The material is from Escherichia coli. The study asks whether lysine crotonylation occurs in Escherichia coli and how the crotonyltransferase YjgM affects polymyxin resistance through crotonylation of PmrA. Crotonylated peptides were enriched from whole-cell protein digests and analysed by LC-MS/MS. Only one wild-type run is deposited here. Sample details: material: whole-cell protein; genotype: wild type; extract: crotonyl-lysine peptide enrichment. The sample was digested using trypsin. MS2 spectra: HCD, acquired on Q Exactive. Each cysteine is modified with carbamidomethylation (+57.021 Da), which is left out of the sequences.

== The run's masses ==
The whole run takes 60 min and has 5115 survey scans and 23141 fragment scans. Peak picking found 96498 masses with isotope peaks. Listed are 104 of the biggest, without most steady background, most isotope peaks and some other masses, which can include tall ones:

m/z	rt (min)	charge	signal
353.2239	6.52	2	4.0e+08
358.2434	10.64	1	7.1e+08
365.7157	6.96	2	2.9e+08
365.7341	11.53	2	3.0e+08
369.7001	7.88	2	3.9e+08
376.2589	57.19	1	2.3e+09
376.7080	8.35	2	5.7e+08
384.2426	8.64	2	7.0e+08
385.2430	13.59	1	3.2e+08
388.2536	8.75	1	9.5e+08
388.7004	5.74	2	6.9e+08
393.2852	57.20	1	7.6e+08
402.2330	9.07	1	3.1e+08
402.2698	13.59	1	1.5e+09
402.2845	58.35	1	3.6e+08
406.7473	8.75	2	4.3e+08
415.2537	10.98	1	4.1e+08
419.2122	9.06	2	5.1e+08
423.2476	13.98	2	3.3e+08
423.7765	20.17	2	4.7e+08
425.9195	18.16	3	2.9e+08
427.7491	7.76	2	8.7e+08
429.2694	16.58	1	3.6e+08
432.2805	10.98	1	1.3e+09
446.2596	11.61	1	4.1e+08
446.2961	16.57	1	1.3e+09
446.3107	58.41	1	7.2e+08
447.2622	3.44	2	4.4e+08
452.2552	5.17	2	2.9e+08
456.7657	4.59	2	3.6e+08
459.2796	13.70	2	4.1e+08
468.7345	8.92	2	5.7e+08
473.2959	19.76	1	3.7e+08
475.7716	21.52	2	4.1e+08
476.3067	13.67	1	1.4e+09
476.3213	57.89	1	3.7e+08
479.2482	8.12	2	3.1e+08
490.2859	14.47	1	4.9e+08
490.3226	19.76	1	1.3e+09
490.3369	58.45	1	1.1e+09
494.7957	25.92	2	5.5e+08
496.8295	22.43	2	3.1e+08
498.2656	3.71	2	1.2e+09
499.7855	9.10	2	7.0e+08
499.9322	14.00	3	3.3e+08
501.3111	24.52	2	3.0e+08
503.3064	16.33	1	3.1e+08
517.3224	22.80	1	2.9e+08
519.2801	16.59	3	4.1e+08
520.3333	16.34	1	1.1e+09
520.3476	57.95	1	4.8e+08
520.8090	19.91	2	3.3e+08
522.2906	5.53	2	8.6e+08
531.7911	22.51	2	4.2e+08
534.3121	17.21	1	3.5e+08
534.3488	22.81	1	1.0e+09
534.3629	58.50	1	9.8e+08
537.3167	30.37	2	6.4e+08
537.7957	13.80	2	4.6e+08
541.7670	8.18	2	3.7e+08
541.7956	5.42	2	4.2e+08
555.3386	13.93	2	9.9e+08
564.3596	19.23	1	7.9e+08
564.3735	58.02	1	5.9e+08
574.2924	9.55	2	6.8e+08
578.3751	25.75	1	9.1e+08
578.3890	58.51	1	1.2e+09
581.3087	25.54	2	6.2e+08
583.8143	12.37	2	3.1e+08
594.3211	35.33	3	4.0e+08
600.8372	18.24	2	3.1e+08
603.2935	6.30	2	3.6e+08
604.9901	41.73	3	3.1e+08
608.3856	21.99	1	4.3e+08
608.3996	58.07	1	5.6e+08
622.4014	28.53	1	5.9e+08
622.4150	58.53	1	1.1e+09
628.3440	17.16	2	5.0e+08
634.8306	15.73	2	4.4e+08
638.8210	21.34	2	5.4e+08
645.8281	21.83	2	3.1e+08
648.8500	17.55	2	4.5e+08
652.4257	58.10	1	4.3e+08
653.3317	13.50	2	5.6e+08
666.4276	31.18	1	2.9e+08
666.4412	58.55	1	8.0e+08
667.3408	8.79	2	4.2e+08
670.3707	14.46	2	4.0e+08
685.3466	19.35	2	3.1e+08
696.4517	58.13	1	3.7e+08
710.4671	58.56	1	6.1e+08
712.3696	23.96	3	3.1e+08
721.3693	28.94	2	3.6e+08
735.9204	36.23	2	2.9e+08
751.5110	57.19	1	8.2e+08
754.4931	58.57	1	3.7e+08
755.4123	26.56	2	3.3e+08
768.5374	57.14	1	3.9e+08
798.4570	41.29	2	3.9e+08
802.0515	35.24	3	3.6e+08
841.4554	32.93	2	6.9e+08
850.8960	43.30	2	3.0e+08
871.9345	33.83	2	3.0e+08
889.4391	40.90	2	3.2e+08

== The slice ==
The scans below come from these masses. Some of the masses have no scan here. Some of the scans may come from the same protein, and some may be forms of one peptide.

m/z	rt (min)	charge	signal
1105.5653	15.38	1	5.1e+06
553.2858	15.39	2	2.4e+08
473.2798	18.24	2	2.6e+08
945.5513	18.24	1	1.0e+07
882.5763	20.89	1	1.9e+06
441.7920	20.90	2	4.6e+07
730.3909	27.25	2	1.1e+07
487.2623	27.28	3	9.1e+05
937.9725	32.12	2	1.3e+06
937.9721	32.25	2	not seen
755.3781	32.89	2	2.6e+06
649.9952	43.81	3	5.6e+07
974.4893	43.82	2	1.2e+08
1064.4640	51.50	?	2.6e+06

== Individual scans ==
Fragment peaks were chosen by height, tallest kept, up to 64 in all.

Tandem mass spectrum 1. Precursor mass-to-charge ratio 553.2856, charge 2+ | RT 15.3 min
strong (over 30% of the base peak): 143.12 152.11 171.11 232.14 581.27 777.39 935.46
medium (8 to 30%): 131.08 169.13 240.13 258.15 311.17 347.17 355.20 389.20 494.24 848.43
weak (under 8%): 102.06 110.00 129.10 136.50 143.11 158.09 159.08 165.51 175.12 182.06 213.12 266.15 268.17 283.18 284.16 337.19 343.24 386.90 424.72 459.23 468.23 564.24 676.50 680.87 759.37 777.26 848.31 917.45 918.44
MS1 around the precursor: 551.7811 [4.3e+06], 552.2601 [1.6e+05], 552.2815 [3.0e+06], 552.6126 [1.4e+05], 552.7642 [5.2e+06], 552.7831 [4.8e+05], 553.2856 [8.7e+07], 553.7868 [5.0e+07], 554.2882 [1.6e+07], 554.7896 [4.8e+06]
Peptide: GLSAK[+68.0262]SFDGR - 99%
From: Large ribosomal subunit protein uL5 (rplE, P62401)
Peak assignments: {"131.08": "int SA-CO", "143.12": "a2", "158.09": "y1-NH3", "159.08": "int SA", "171.11": "b2", "175.12": "y1", "232.14": "y2", "240.13": "b3-H2O", "258.15": "b3", "266.15": "int K[+68.0262]S-H2O", "268.17": "int AK[+68.0262]", "284.16": "int K[+68.0262]S", "311.17": "b4-H2O", "337.19": "int SAK[+68.0262]-H2O", "347.17": "y3", "355.20": "int SAK[+68.0262]", "389.20": "y6^2", "424.72": "y7^2", "459.23": "y8-H2O^2", "468.23": "y8^2", "494.24": "y4", "564.24": "y5-NH3", "581.27": "y5", "777.39": "y6", "848.43": "y7", "917.45": "y8-H2O", "935.46": "y8"}

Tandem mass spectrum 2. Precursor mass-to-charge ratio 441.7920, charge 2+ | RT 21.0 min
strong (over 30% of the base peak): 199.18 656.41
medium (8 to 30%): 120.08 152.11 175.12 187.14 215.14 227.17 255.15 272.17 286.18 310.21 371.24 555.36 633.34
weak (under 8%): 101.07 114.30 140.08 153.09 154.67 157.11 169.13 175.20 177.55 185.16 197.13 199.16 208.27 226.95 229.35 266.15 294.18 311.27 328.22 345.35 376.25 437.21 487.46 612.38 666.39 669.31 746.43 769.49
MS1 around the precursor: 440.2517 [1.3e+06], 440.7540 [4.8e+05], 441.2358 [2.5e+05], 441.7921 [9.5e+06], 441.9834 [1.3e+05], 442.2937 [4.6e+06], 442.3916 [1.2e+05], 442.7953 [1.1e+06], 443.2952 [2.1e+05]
Peptide: LITIAVPR - 90%
From: Large ribosomal subunit protein uL5 (rplE, P62401)
Peak assignments: {"157.11": "y1-H2O", "169.13": "int VP-CO", "175.12": "y1", "187.14": "int IT-CO", "197.13": "int VP", "199.18": "a2", "215.14": "int IT", "227.17": "b2", "255.15": "y2-NH3", "272.17": "y2", "286.18": "int TIA", "310.21": "b3-H2O", "328.22": "b3", "371.24": "y3", "376.25": "y7-H2O^2", "555.36": "y5", "656.41": "y6", "769.49": "y7"}

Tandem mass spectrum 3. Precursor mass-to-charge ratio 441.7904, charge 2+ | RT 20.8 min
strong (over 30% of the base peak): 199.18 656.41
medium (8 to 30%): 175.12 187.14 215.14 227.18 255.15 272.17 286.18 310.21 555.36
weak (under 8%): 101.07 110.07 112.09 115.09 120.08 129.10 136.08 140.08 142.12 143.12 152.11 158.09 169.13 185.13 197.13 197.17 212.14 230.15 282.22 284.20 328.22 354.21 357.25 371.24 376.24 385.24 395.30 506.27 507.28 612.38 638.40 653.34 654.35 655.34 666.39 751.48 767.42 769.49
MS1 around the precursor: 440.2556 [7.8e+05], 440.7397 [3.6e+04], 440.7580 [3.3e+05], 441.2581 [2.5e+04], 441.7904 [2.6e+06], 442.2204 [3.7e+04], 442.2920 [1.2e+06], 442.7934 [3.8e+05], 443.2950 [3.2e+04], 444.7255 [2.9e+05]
Same precursor as scan 2 and at about the same time. Shared peaks include scan 2's b2, b3, y1, y2, y3, y5, y6 and y7.
Peptide: LITIAVPR - 95%
From: Large ribosomal subunit protein uL5 (rplE, P62401)
Peak assignments: {"112.09": "immonium R-NH3", "158.09": "y1-NH3", "169.13": "int VP-CO", "175.12": "y1", "185.13": "int IA", "187.14": "int IT-CO", "197.13": "int VP", "199.18": "a2", "215.14": "int IT", "227.18": "b2", "255.15": "y2-NH3", "272.17": "y2", "284.20": "int IAV", "286.18": "int TIA", "310.21": "b3-H2O", "328.22": "b3", "354.21": "y3-NH3", "371.24": "y3", "376.24": "y7-H2O^2", "385.24": "int TIAV", "555.36": "y5", "638.40": "y6-H2O", "656.41": "y6", "751.48": "y7-H2O", "769.49": "y7"}

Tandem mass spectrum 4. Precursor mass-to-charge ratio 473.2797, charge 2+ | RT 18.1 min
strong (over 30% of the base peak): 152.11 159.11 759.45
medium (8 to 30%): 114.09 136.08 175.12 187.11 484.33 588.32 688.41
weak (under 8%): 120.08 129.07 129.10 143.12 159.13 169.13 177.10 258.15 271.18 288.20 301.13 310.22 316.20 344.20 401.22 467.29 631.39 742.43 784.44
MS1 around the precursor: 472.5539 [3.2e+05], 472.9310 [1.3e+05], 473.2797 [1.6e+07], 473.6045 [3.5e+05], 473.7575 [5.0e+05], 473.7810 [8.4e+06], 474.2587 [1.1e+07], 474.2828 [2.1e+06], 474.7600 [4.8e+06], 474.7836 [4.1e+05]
Peptide: SVAGFK[+68.0262]IR - 99%
From: Large ribosomal subunit protein uL5 (rplE, P62401)
Peak assignments: {"120.08": "immonium F", "129.07": "int AG", "159.11": "a2", "175.12": "y1", "187.11": "b2", "258.15": "b3", "271.18": "y2-NH3", "288.20": "y2", "316.20": "y4^2", "344.20": "int FK[+68.0262]", "401.22": "int GFK[+68.0262]", "467.29": "y3-NH3", "484.33": "y3", "631.39": "y4", "688.41": "y5", "742.43": "y6-NH3", "759.45": "y6"}

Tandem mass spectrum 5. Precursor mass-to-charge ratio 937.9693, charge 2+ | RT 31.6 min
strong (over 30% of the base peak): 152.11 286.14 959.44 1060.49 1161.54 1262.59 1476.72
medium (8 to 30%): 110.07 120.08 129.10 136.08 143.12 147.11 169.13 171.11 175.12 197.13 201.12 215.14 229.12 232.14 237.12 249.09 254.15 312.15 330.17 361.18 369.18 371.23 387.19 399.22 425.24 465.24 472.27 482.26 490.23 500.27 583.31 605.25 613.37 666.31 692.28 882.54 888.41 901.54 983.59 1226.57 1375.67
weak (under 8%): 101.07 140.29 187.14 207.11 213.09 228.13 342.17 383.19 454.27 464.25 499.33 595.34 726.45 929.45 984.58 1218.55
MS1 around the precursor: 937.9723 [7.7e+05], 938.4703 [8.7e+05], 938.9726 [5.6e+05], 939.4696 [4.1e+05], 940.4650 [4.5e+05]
Peptide: GLDITITTTAK[+68.0262]SDEEGR - 99%
From: Large ribosomal subunit protein uL5 (rplE, P62401)
Peak assignments: {"143.12": "a2", "171.11": "b2", "175.12": "y1", "187.14": "int IT-CO", "197.13": "int IT-H2O", "201.12": "int LD-CO", "215.14": "int IT", "229.12": "int LD", "232.14": "y2", "286.14": "b3", "330.17": "int DIT", "361.18": "y3", "371.23": "a4", "399.22": "b4", "472.27": "a5", "482.26": "b5-H2O", "490.23": "y4", "500.27": "b5", "595.34": "b6-H2O", "605.25": "y5", "692.28": "y6", "888.41": "y7", "929.45": "p-NH3^2", "959.44": "y8", "1060.49": "y9", "1161.54": "y10", "1262.59": "y11", "1375.67": "y12", "1476.72": "y13"}

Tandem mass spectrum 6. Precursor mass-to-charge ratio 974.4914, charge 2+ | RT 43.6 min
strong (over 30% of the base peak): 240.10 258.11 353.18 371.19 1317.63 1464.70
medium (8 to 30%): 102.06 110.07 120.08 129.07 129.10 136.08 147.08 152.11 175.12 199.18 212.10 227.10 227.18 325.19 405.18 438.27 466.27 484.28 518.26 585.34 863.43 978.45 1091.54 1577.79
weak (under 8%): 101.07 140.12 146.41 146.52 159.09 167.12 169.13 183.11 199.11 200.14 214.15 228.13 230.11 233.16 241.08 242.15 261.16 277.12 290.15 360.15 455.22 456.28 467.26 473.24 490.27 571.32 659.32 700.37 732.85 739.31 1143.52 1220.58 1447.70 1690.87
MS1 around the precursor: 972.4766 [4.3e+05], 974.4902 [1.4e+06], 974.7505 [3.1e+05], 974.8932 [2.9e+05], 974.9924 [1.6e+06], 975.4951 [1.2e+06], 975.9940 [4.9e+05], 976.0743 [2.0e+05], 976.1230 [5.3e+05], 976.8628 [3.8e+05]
Peptide: EQIIFPEIDYDK[+68.0262]VDR - 99%
From: Large ribosomal subunit protein uL5 (rplE, P62401)
Peak assignments: {"101.07": "immonium Q", "102.06": "a1", "120.08": "immonium F", "136.08": "immonium Y", "175.12": "y1", "199.11": "int PE-CO", "199.18": "int II-CO", "214.15": "int QI-CO", "227.10": "int PE", "227.18": "int II", "230.11": "a2", "233.16": "int IF-CO", "240.10": "b2-H2O", "241.08": "b2-NH3", "242.15": "int QI", "258.11": "b2", "261.16": "int IF", "290.15": "y2", "353.18": "b3-H2O", "371.19": "b3", "455.22": "int PEID", "456.28": "a4", "466.27": "b4-H2O", "484.28": "b4", "585.34": "y4", "659.32": "y10^2", "700.37": "y5", "732.85": "y11^2", "863.43": "y6", "978.45": "y7", "1091.54": "y8", "1220.58": "y9", "1317.63": "y10", "1464.70": "y11", "1577.79": "y12", "1690.87": "y13"}

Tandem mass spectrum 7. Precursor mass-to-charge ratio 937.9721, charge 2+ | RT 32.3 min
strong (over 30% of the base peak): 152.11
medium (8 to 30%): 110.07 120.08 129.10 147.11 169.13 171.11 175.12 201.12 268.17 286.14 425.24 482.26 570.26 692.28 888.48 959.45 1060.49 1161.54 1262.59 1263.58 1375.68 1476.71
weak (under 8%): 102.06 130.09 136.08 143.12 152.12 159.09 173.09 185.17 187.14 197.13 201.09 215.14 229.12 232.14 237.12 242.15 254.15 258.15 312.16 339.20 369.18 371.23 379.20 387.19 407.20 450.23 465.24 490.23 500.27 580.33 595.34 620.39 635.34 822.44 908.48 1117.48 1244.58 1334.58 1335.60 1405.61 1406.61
The same precursor as scan 5. The peaks in common include that scan's y4, y6, y8, y9, y10, y11, y12 and y13.
Peptide: GLDITITTTAK[+68.0262]SDEEGR - 99%
From: Large ribosomal subunit protein uL5 (rplE, P62401)
Peak assignments: {"102.06": "immonium E", "143.12": "a2", "171.11": "b2", "175.12": "y1", "232.14": "y2", "258.15": "a3", "286.14": "b3", "482.26": "b5-H2O", "490.23": "y4", "500.27": "b5", "595.34": "b6-H2O", "692.28": "y6", "959.45": "y8", "1060.49": "y9", "1161.54": "y10", "1244.58": "y11-H2O", "1262.59": "y11", "1375.68": "y12", "1476.71": "y13"}

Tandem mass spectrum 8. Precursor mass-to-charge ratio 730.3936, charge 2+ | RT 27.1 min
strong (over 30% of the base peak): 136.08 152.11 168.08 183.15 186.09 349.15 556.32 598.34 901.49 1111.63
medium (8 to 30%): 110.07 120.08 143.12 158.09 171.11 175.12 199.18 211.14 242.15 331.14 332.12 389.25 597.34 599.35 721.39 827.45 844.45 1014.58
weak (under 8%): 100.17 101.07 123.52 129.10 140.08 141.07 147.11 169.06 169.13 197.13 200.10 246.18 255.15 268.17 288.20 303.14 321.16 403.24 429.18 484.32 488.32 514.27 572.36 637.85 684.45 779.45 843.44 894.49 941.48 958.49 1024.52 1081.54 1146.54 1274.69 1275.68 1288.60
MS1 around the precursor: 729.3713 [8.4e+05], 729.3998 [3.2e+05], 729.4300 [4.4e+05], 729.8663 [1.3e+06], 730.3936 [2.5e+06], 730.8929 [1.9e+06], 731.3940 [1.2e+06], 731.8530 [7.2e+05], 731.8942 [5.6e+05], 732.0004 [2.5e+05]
Peptide: QGYPIGCK[+68.0262]VTLR - 99%
From: Large ribosomal subunit protein uL5 (rplE, P62401)
Peak assignments: {"101.07": "a1", "136.08": "immonium Y", "143.12": "int IG-CO", "158.09": "a2", "168.08": "b2-H2O", "169.06": "b2-NH3", "171.11": "int IG", "175.12": "y1", "183.15": "int PI-CO", "186.09": "b2", "211.14": "int PI", "268.17": "int PIG", "288.20": "y2", "321.16": "a3", "331.14": "b3-H2O", "332.12": "b3-NH3", "349.15": "b3", "389.25": "y3", "429.18": "b4-NH3", "488.32": "y4", "556.32": "y9^2", "637.85": "y10^2", "684.45": "y5", "721.39": "p-H2O^2", "827.45": "y6-NH3", "901.49": "y7", "1014.58": "y8", "1111.63": "y9", "1274.69": "y10", "1275.68": "y10 M+1"}

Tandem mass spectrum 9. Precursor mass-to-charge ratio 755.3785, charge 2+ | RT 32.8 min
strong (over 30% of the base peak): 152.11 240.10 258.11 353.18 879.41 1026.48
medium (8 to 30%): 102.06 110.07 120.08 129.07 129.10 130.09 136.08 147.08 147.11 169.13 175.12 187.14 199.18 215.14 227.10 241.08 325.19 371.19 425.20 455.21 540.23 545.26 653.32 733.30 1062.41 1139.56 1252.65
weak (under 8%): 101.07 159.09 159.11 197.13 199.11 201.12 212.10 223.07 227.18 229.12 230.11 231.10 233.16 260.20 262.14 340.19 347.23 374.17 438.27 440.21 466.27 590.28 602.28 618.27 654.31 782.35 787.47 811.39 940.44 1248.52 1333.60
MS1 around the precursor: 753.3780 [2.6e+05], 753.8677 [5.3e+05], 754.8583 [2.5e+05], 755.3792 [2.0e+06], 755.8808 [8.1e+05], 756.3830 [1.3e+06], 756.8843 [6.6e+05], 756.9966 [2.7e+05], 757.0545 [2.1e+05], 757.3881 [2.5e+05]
Relative to scan 6, this peptide measures about 438.23 Da lighter. The peaks in common include scan 6's b2 and b3. Moved by the same mass: that scan's y4 to 147.11 (y1 here), y5 to 262.14 (y2 here), y6 to 425.20 (y3 here), y7 to 540.23 (y4 here), y8 to 653.32 (y5 here).
Peptide: EQIIFPEIDYDK - 99%
From: Large ribosomal subunit protein uL5 (rplE, P62401)
Peak assignments: {"101.07": "immonium Q", "102.06": "a1", "120.08": "immonium F", "129.10": "y1-H2O", "130.09": "y1-NH3", "136.08": "immonium Y", "147.11": "y1", "199.11": "int PE-CO", "199.18": "int II-CO", "201.12": "int ID-CO", "227.10": "int PE", "227.18": "int II", "229.12": "int ID", "230.11": "a2", "240.10": "b2-H2O", "241.08": "b2-NH3", "258.11": "b2", "262.14": "y2", "340.19": "int PEI", "353.18": "b3-H2O", "371.19": "b3", "374.17": "int FPE", "425.20": "y3", "440.21": "y7^2", "466.27": "b4-H2O", "540.23": "y4", "618.27": "int PEIDY", "653.32": "y5", "733.30": "int PEIDYD", "782.35": "y6", "879.41": "y7", "1026.48": "y8", "1139.56": "y9", "1252.65": "y10"}

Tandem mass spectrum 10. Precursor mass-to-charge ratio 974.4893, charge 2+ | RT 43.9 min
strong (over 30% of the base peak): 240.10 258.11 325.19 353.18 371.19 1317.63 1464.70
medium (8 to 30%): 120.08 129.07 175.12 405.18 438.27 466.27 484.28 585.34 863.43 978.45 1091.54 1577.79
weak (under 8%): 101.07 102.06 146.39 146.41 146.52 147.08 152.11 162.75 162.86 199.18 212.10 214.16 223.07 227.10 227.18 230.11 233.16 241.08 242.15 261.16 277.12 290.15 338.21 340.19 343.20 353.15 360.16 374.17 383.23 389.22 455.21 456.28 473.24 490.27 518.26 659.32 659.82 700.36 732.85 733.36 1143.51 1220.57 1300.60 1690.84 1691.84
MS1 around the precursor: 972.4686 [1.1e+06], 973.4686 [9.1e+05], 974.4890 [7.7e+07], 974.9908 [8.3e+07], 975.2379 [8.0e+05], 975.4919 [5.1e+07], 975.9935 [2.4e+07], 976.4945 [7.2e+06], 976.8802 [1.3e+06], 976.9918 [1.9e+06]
Same precursor as scan 6 and at about the same time. Shared peaks include scan 6's y7, y8, y9, y10, y10^2, y11, y11^2 and y12.
Peptide: EQIIFPEIDYDK[+68.0262]VDR - 99%
From: Large ribosomal subunit protein uL5 (rplE, P62401)
Peak assignments: {"101.07": "immonium Q", "102.06": "a1", "120.08": "immonium F", "175.12": "y1", "199.18": "int II-CO", "214.16": "int QI-CO", "227.10": "int PE", "227.18": "int II", "230.11": "a2", "233.16": "int IF-CO", "240.10": "b2-H2O", "241.08": "b2-NH3", "242.15": "int QI", "258.11": "b2", "261.16": "int IF", "290.15": "y2", "340.19": "int PEI", "343.20": "a3", "353.18": "b3-H2O", "371.19": "b3", "374.17": "int FPE", "389.22": "y3", "455.21": "int PEID", "456.28": "a4", "466.27": "b4-H2O", "484.28": "b4", "585.34": "y4", "659.32": "y10^2", "659.82": "y10^2 M+1", "700.36": "y5", "732.85": "y11^2", "863.43": "y6", "978.45": "y7", "1091.54": "y8", "1220.57": "y9", "1300.60": "y10-NH3", "1317.63": "y10", "1464.70": "y11", "1577.79": "y12"}

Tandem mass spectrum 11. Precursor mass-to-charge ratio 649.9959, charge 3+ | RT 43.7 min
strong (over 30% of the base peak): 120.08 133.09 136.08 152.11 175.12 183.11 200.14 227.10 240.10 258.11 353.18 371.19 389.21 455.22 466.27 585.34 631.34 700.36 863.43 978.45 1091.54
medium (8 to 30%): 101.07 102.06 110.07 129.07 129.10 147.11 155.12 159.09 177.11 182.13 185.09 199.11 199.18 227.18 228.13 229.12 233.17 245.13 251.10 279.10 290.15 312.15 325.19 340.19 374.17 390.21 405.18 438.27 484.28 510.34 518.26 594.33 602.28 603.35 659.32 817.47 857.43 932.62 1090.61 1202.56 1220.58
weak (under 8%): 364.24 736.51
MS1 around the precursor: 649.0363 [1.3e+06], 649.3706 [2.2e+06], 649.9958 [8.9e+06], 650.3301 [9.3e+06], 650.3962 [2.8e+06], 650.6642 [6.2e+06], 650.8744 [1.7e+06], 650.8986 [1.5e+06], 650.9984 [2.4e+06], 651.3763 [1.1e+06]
The same neutral mass as scan 10, in a different charge state and at about the same time. Recurring here: scan 10's y3, y4, y5, y6, y7, y8, y9 and y10^2.
Peptide: EQIIFPEIDYDK[+68.0262]VDR - 99%
From: Large ribosomal subunit protein uL5 (rplE, P62401)
Peak assignments: {"101.07": "immonium Q", "102.06": "a1", "120.08": "immonium F", "136.08": "immonium Y", "175.12": "y1", "199.11": "int PE-CO", "199.18": "int II-CO", "227.10": "int PE", "227.18": "int II", "229.12": "int ID", "240.10": "b2-H2O", "245.13": "int FP", "251.10": "int DY-CO", "258.11": "b2", "279.10": "int DY", "290.15": "y2", "312.15": "int DK[+68.0262]", "340.19": "int PEI", "353.18": "b3-H2O", "371.19": "b3", "374.17": "int FPE", "389.21": "y3", "455.22": "int PEID", "466.27": "b4-H2O", "484.28": "b4", "585.34": "y4", "602.28": "y9-NH3^2", "603.35": "a5", "631.34": "b5", "659.32": "y10^2", "700.36": "y5", "857.43": "b7", "863.43": "y6", "978.45": "y7", "1091.54": "y8", "1202.56": "y9-H2O", "1220.58": "y9"}

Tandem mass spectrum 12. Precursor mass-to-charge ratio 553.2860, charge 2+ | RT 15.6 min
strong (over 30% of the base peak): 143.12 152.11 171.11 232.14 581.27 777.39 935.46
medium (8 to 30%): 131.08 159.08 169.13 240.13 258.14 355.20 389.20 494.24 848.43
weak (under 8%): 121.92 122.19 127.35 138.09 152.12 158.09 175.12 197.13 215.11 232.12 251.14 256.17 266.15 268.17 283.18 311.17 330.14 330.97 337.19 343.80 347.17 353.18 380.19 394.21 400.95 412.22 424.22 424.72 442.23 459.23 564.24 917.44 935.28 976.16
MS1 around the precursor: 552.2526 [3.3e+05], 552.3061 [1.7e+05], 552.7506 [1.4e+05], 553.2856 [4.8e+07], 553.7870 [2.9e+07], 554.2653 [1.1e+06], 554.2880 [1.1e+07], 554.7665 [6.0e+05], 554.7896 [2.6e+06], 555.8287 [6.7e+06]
The same precursor as scan 1 and at about the same time. Recurring here: that scan's y3, y4, y5, y6, y6^2, y7, y7^2 and y8.
Peptide: GLSAK[+68.0262]SFDGR - 99%
From: Large ribosomal subunit protein uL5 (rplE, P62401)
Peak assignments: {"131.08": "int SA-CO", "143.12": "a2", "158.09": "y1-NH3", "159.08": "int SA", "171.11": "b2", "175.12": "y1", "215.11": "y2-NH3", "232.14": "y2", "240.13": "b3-H2O", "258.14": "b3", "268.17": "int AK[+68.0262]", "311.17": "b4-H2O", "330.14": "y3-NH3", "337.19": "int SAK[+68.0262]-H2O", "347.17": "y3", "355.20": "int SAK[+68.0262]", "380.19": "y6-H2O^2", "389.20": "y6^2", "424.72": "y7^2", "442.23": "int SAK[+68.0262]S", "459.23": "y8-H2O^2", "494.24": "y4", "564.24": "y5-NH3", "581.27": "y5", "777.39": "y6", "848.43": "y7", "917.44": "y8-H2O", "935.46": "y8"}

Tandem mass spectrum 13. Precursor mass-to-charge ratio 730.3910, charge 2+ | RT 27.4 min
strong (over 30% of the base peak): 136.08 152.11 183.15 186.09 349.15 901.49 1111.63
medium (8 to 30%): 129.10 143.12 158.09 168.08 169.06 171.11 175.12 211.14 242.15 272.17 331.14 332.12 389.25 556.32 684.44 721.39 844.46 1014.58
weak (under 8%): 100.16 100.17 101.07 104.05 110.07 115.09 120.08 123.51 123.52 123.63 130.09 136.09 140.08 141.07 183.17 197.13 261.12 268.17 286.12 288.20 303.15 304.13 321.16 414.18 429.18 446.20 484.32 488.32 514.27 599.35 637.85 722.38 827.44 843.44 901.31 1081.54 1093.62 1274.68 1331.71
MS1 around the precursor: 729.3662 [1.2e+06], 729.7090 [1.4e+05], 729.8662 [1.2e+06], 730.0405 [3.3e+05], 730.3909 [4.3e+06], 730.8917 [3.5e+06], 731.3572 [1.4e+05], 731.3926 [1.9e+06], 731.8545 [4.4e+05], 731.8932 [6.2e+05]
The same precursor as scan 8 and at about the same time. Recurring here: scan 8's y4, y5, y7, y8, y9, y9^2, y10 and y10^2.
Peptide: QGYPIGCK[+68.0262]VTLR - 99%
From: Large ribosomal subunit protein uL5 (rplE, P62401)
Peak assignments: {"101.07": "a1", "136.08": "immonium Y", "143.12": "int IG-CO", "158.09": "a2", "168.08": "b2-H2O", "169.06": "b2-NH3", "171.11": "int IG", "175.12": "y1", "183.15": "int PI-CO", "186.09": "b2", "211.14": "int PI", "261.12": "int YP", "268.17": "int PIG", "288.20": "y2", "321.16": "a3", "331.14": "b3-H2O", "332.12": "b3-NH3", "349.15": "b3", "389.25": "y3", "414.18": "int GCK[+68.0262]", "429.18": "b4-NH3", "446.20": "b4", "488.32": "y4", "556.32": "y9^2", "637.85": "y10^2", "684.44": "y5", "721.39": "p-H2O^2", "901.49": "y7", "1014.58": "y8", "1093.62": "y9-H2O", "1111.63": "y9", "1274.68": "y10", "1331.71": "y11"}

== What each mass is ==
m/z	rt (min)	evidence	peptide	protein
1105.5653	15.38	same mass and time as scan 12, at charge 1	GLSAK[+68.0262]SFDGR	rplE
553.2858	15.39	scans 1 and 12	GLSAK[+68.0262]SFDGR	rplE
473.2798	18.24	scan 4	SVAGFK[+68.0262]IR	rplE
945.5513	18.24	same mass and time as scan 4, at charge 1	SVAGFK[+68.0262]IR	rplE
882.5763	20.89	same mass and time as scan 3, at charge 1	LITIAVPR	rplE
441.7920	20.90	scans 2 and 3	LITIAVPR	rplE
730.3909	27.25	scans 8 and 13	QGYPIGCK[+68.0262]VTLR	rplE
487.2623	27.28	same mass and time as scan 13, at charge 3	QGYPIGCK[+68.0262]VTLR	rplE
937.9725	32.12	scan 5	GLDITITTTAK[+68.0262]SDEEGR	rplE
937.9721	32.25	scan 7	GLDITITTTAK[+68.0262]SDEEGR	rplE
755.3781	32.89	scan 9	EQIIFPEIDYDK	rplE
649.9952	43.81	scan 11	EQIIFPEIDYDK[+68.0262]VDR	rplE
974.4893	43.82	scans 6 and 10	EQIIFPEIDYDK[+68.0262]VDR	rplE
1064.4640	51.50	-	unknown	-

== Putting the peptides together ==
- Scans 1, 2, 3, 4, 5, 6, 7, 8, 9, 10, 11, 12 and 13: 7 peptides of Large ribosomal subunit protein uL5 (rplE, P62401). These scans cover residues 73-92, 103-110, 116-125, 134-148 and 151-167 of its 179 residues.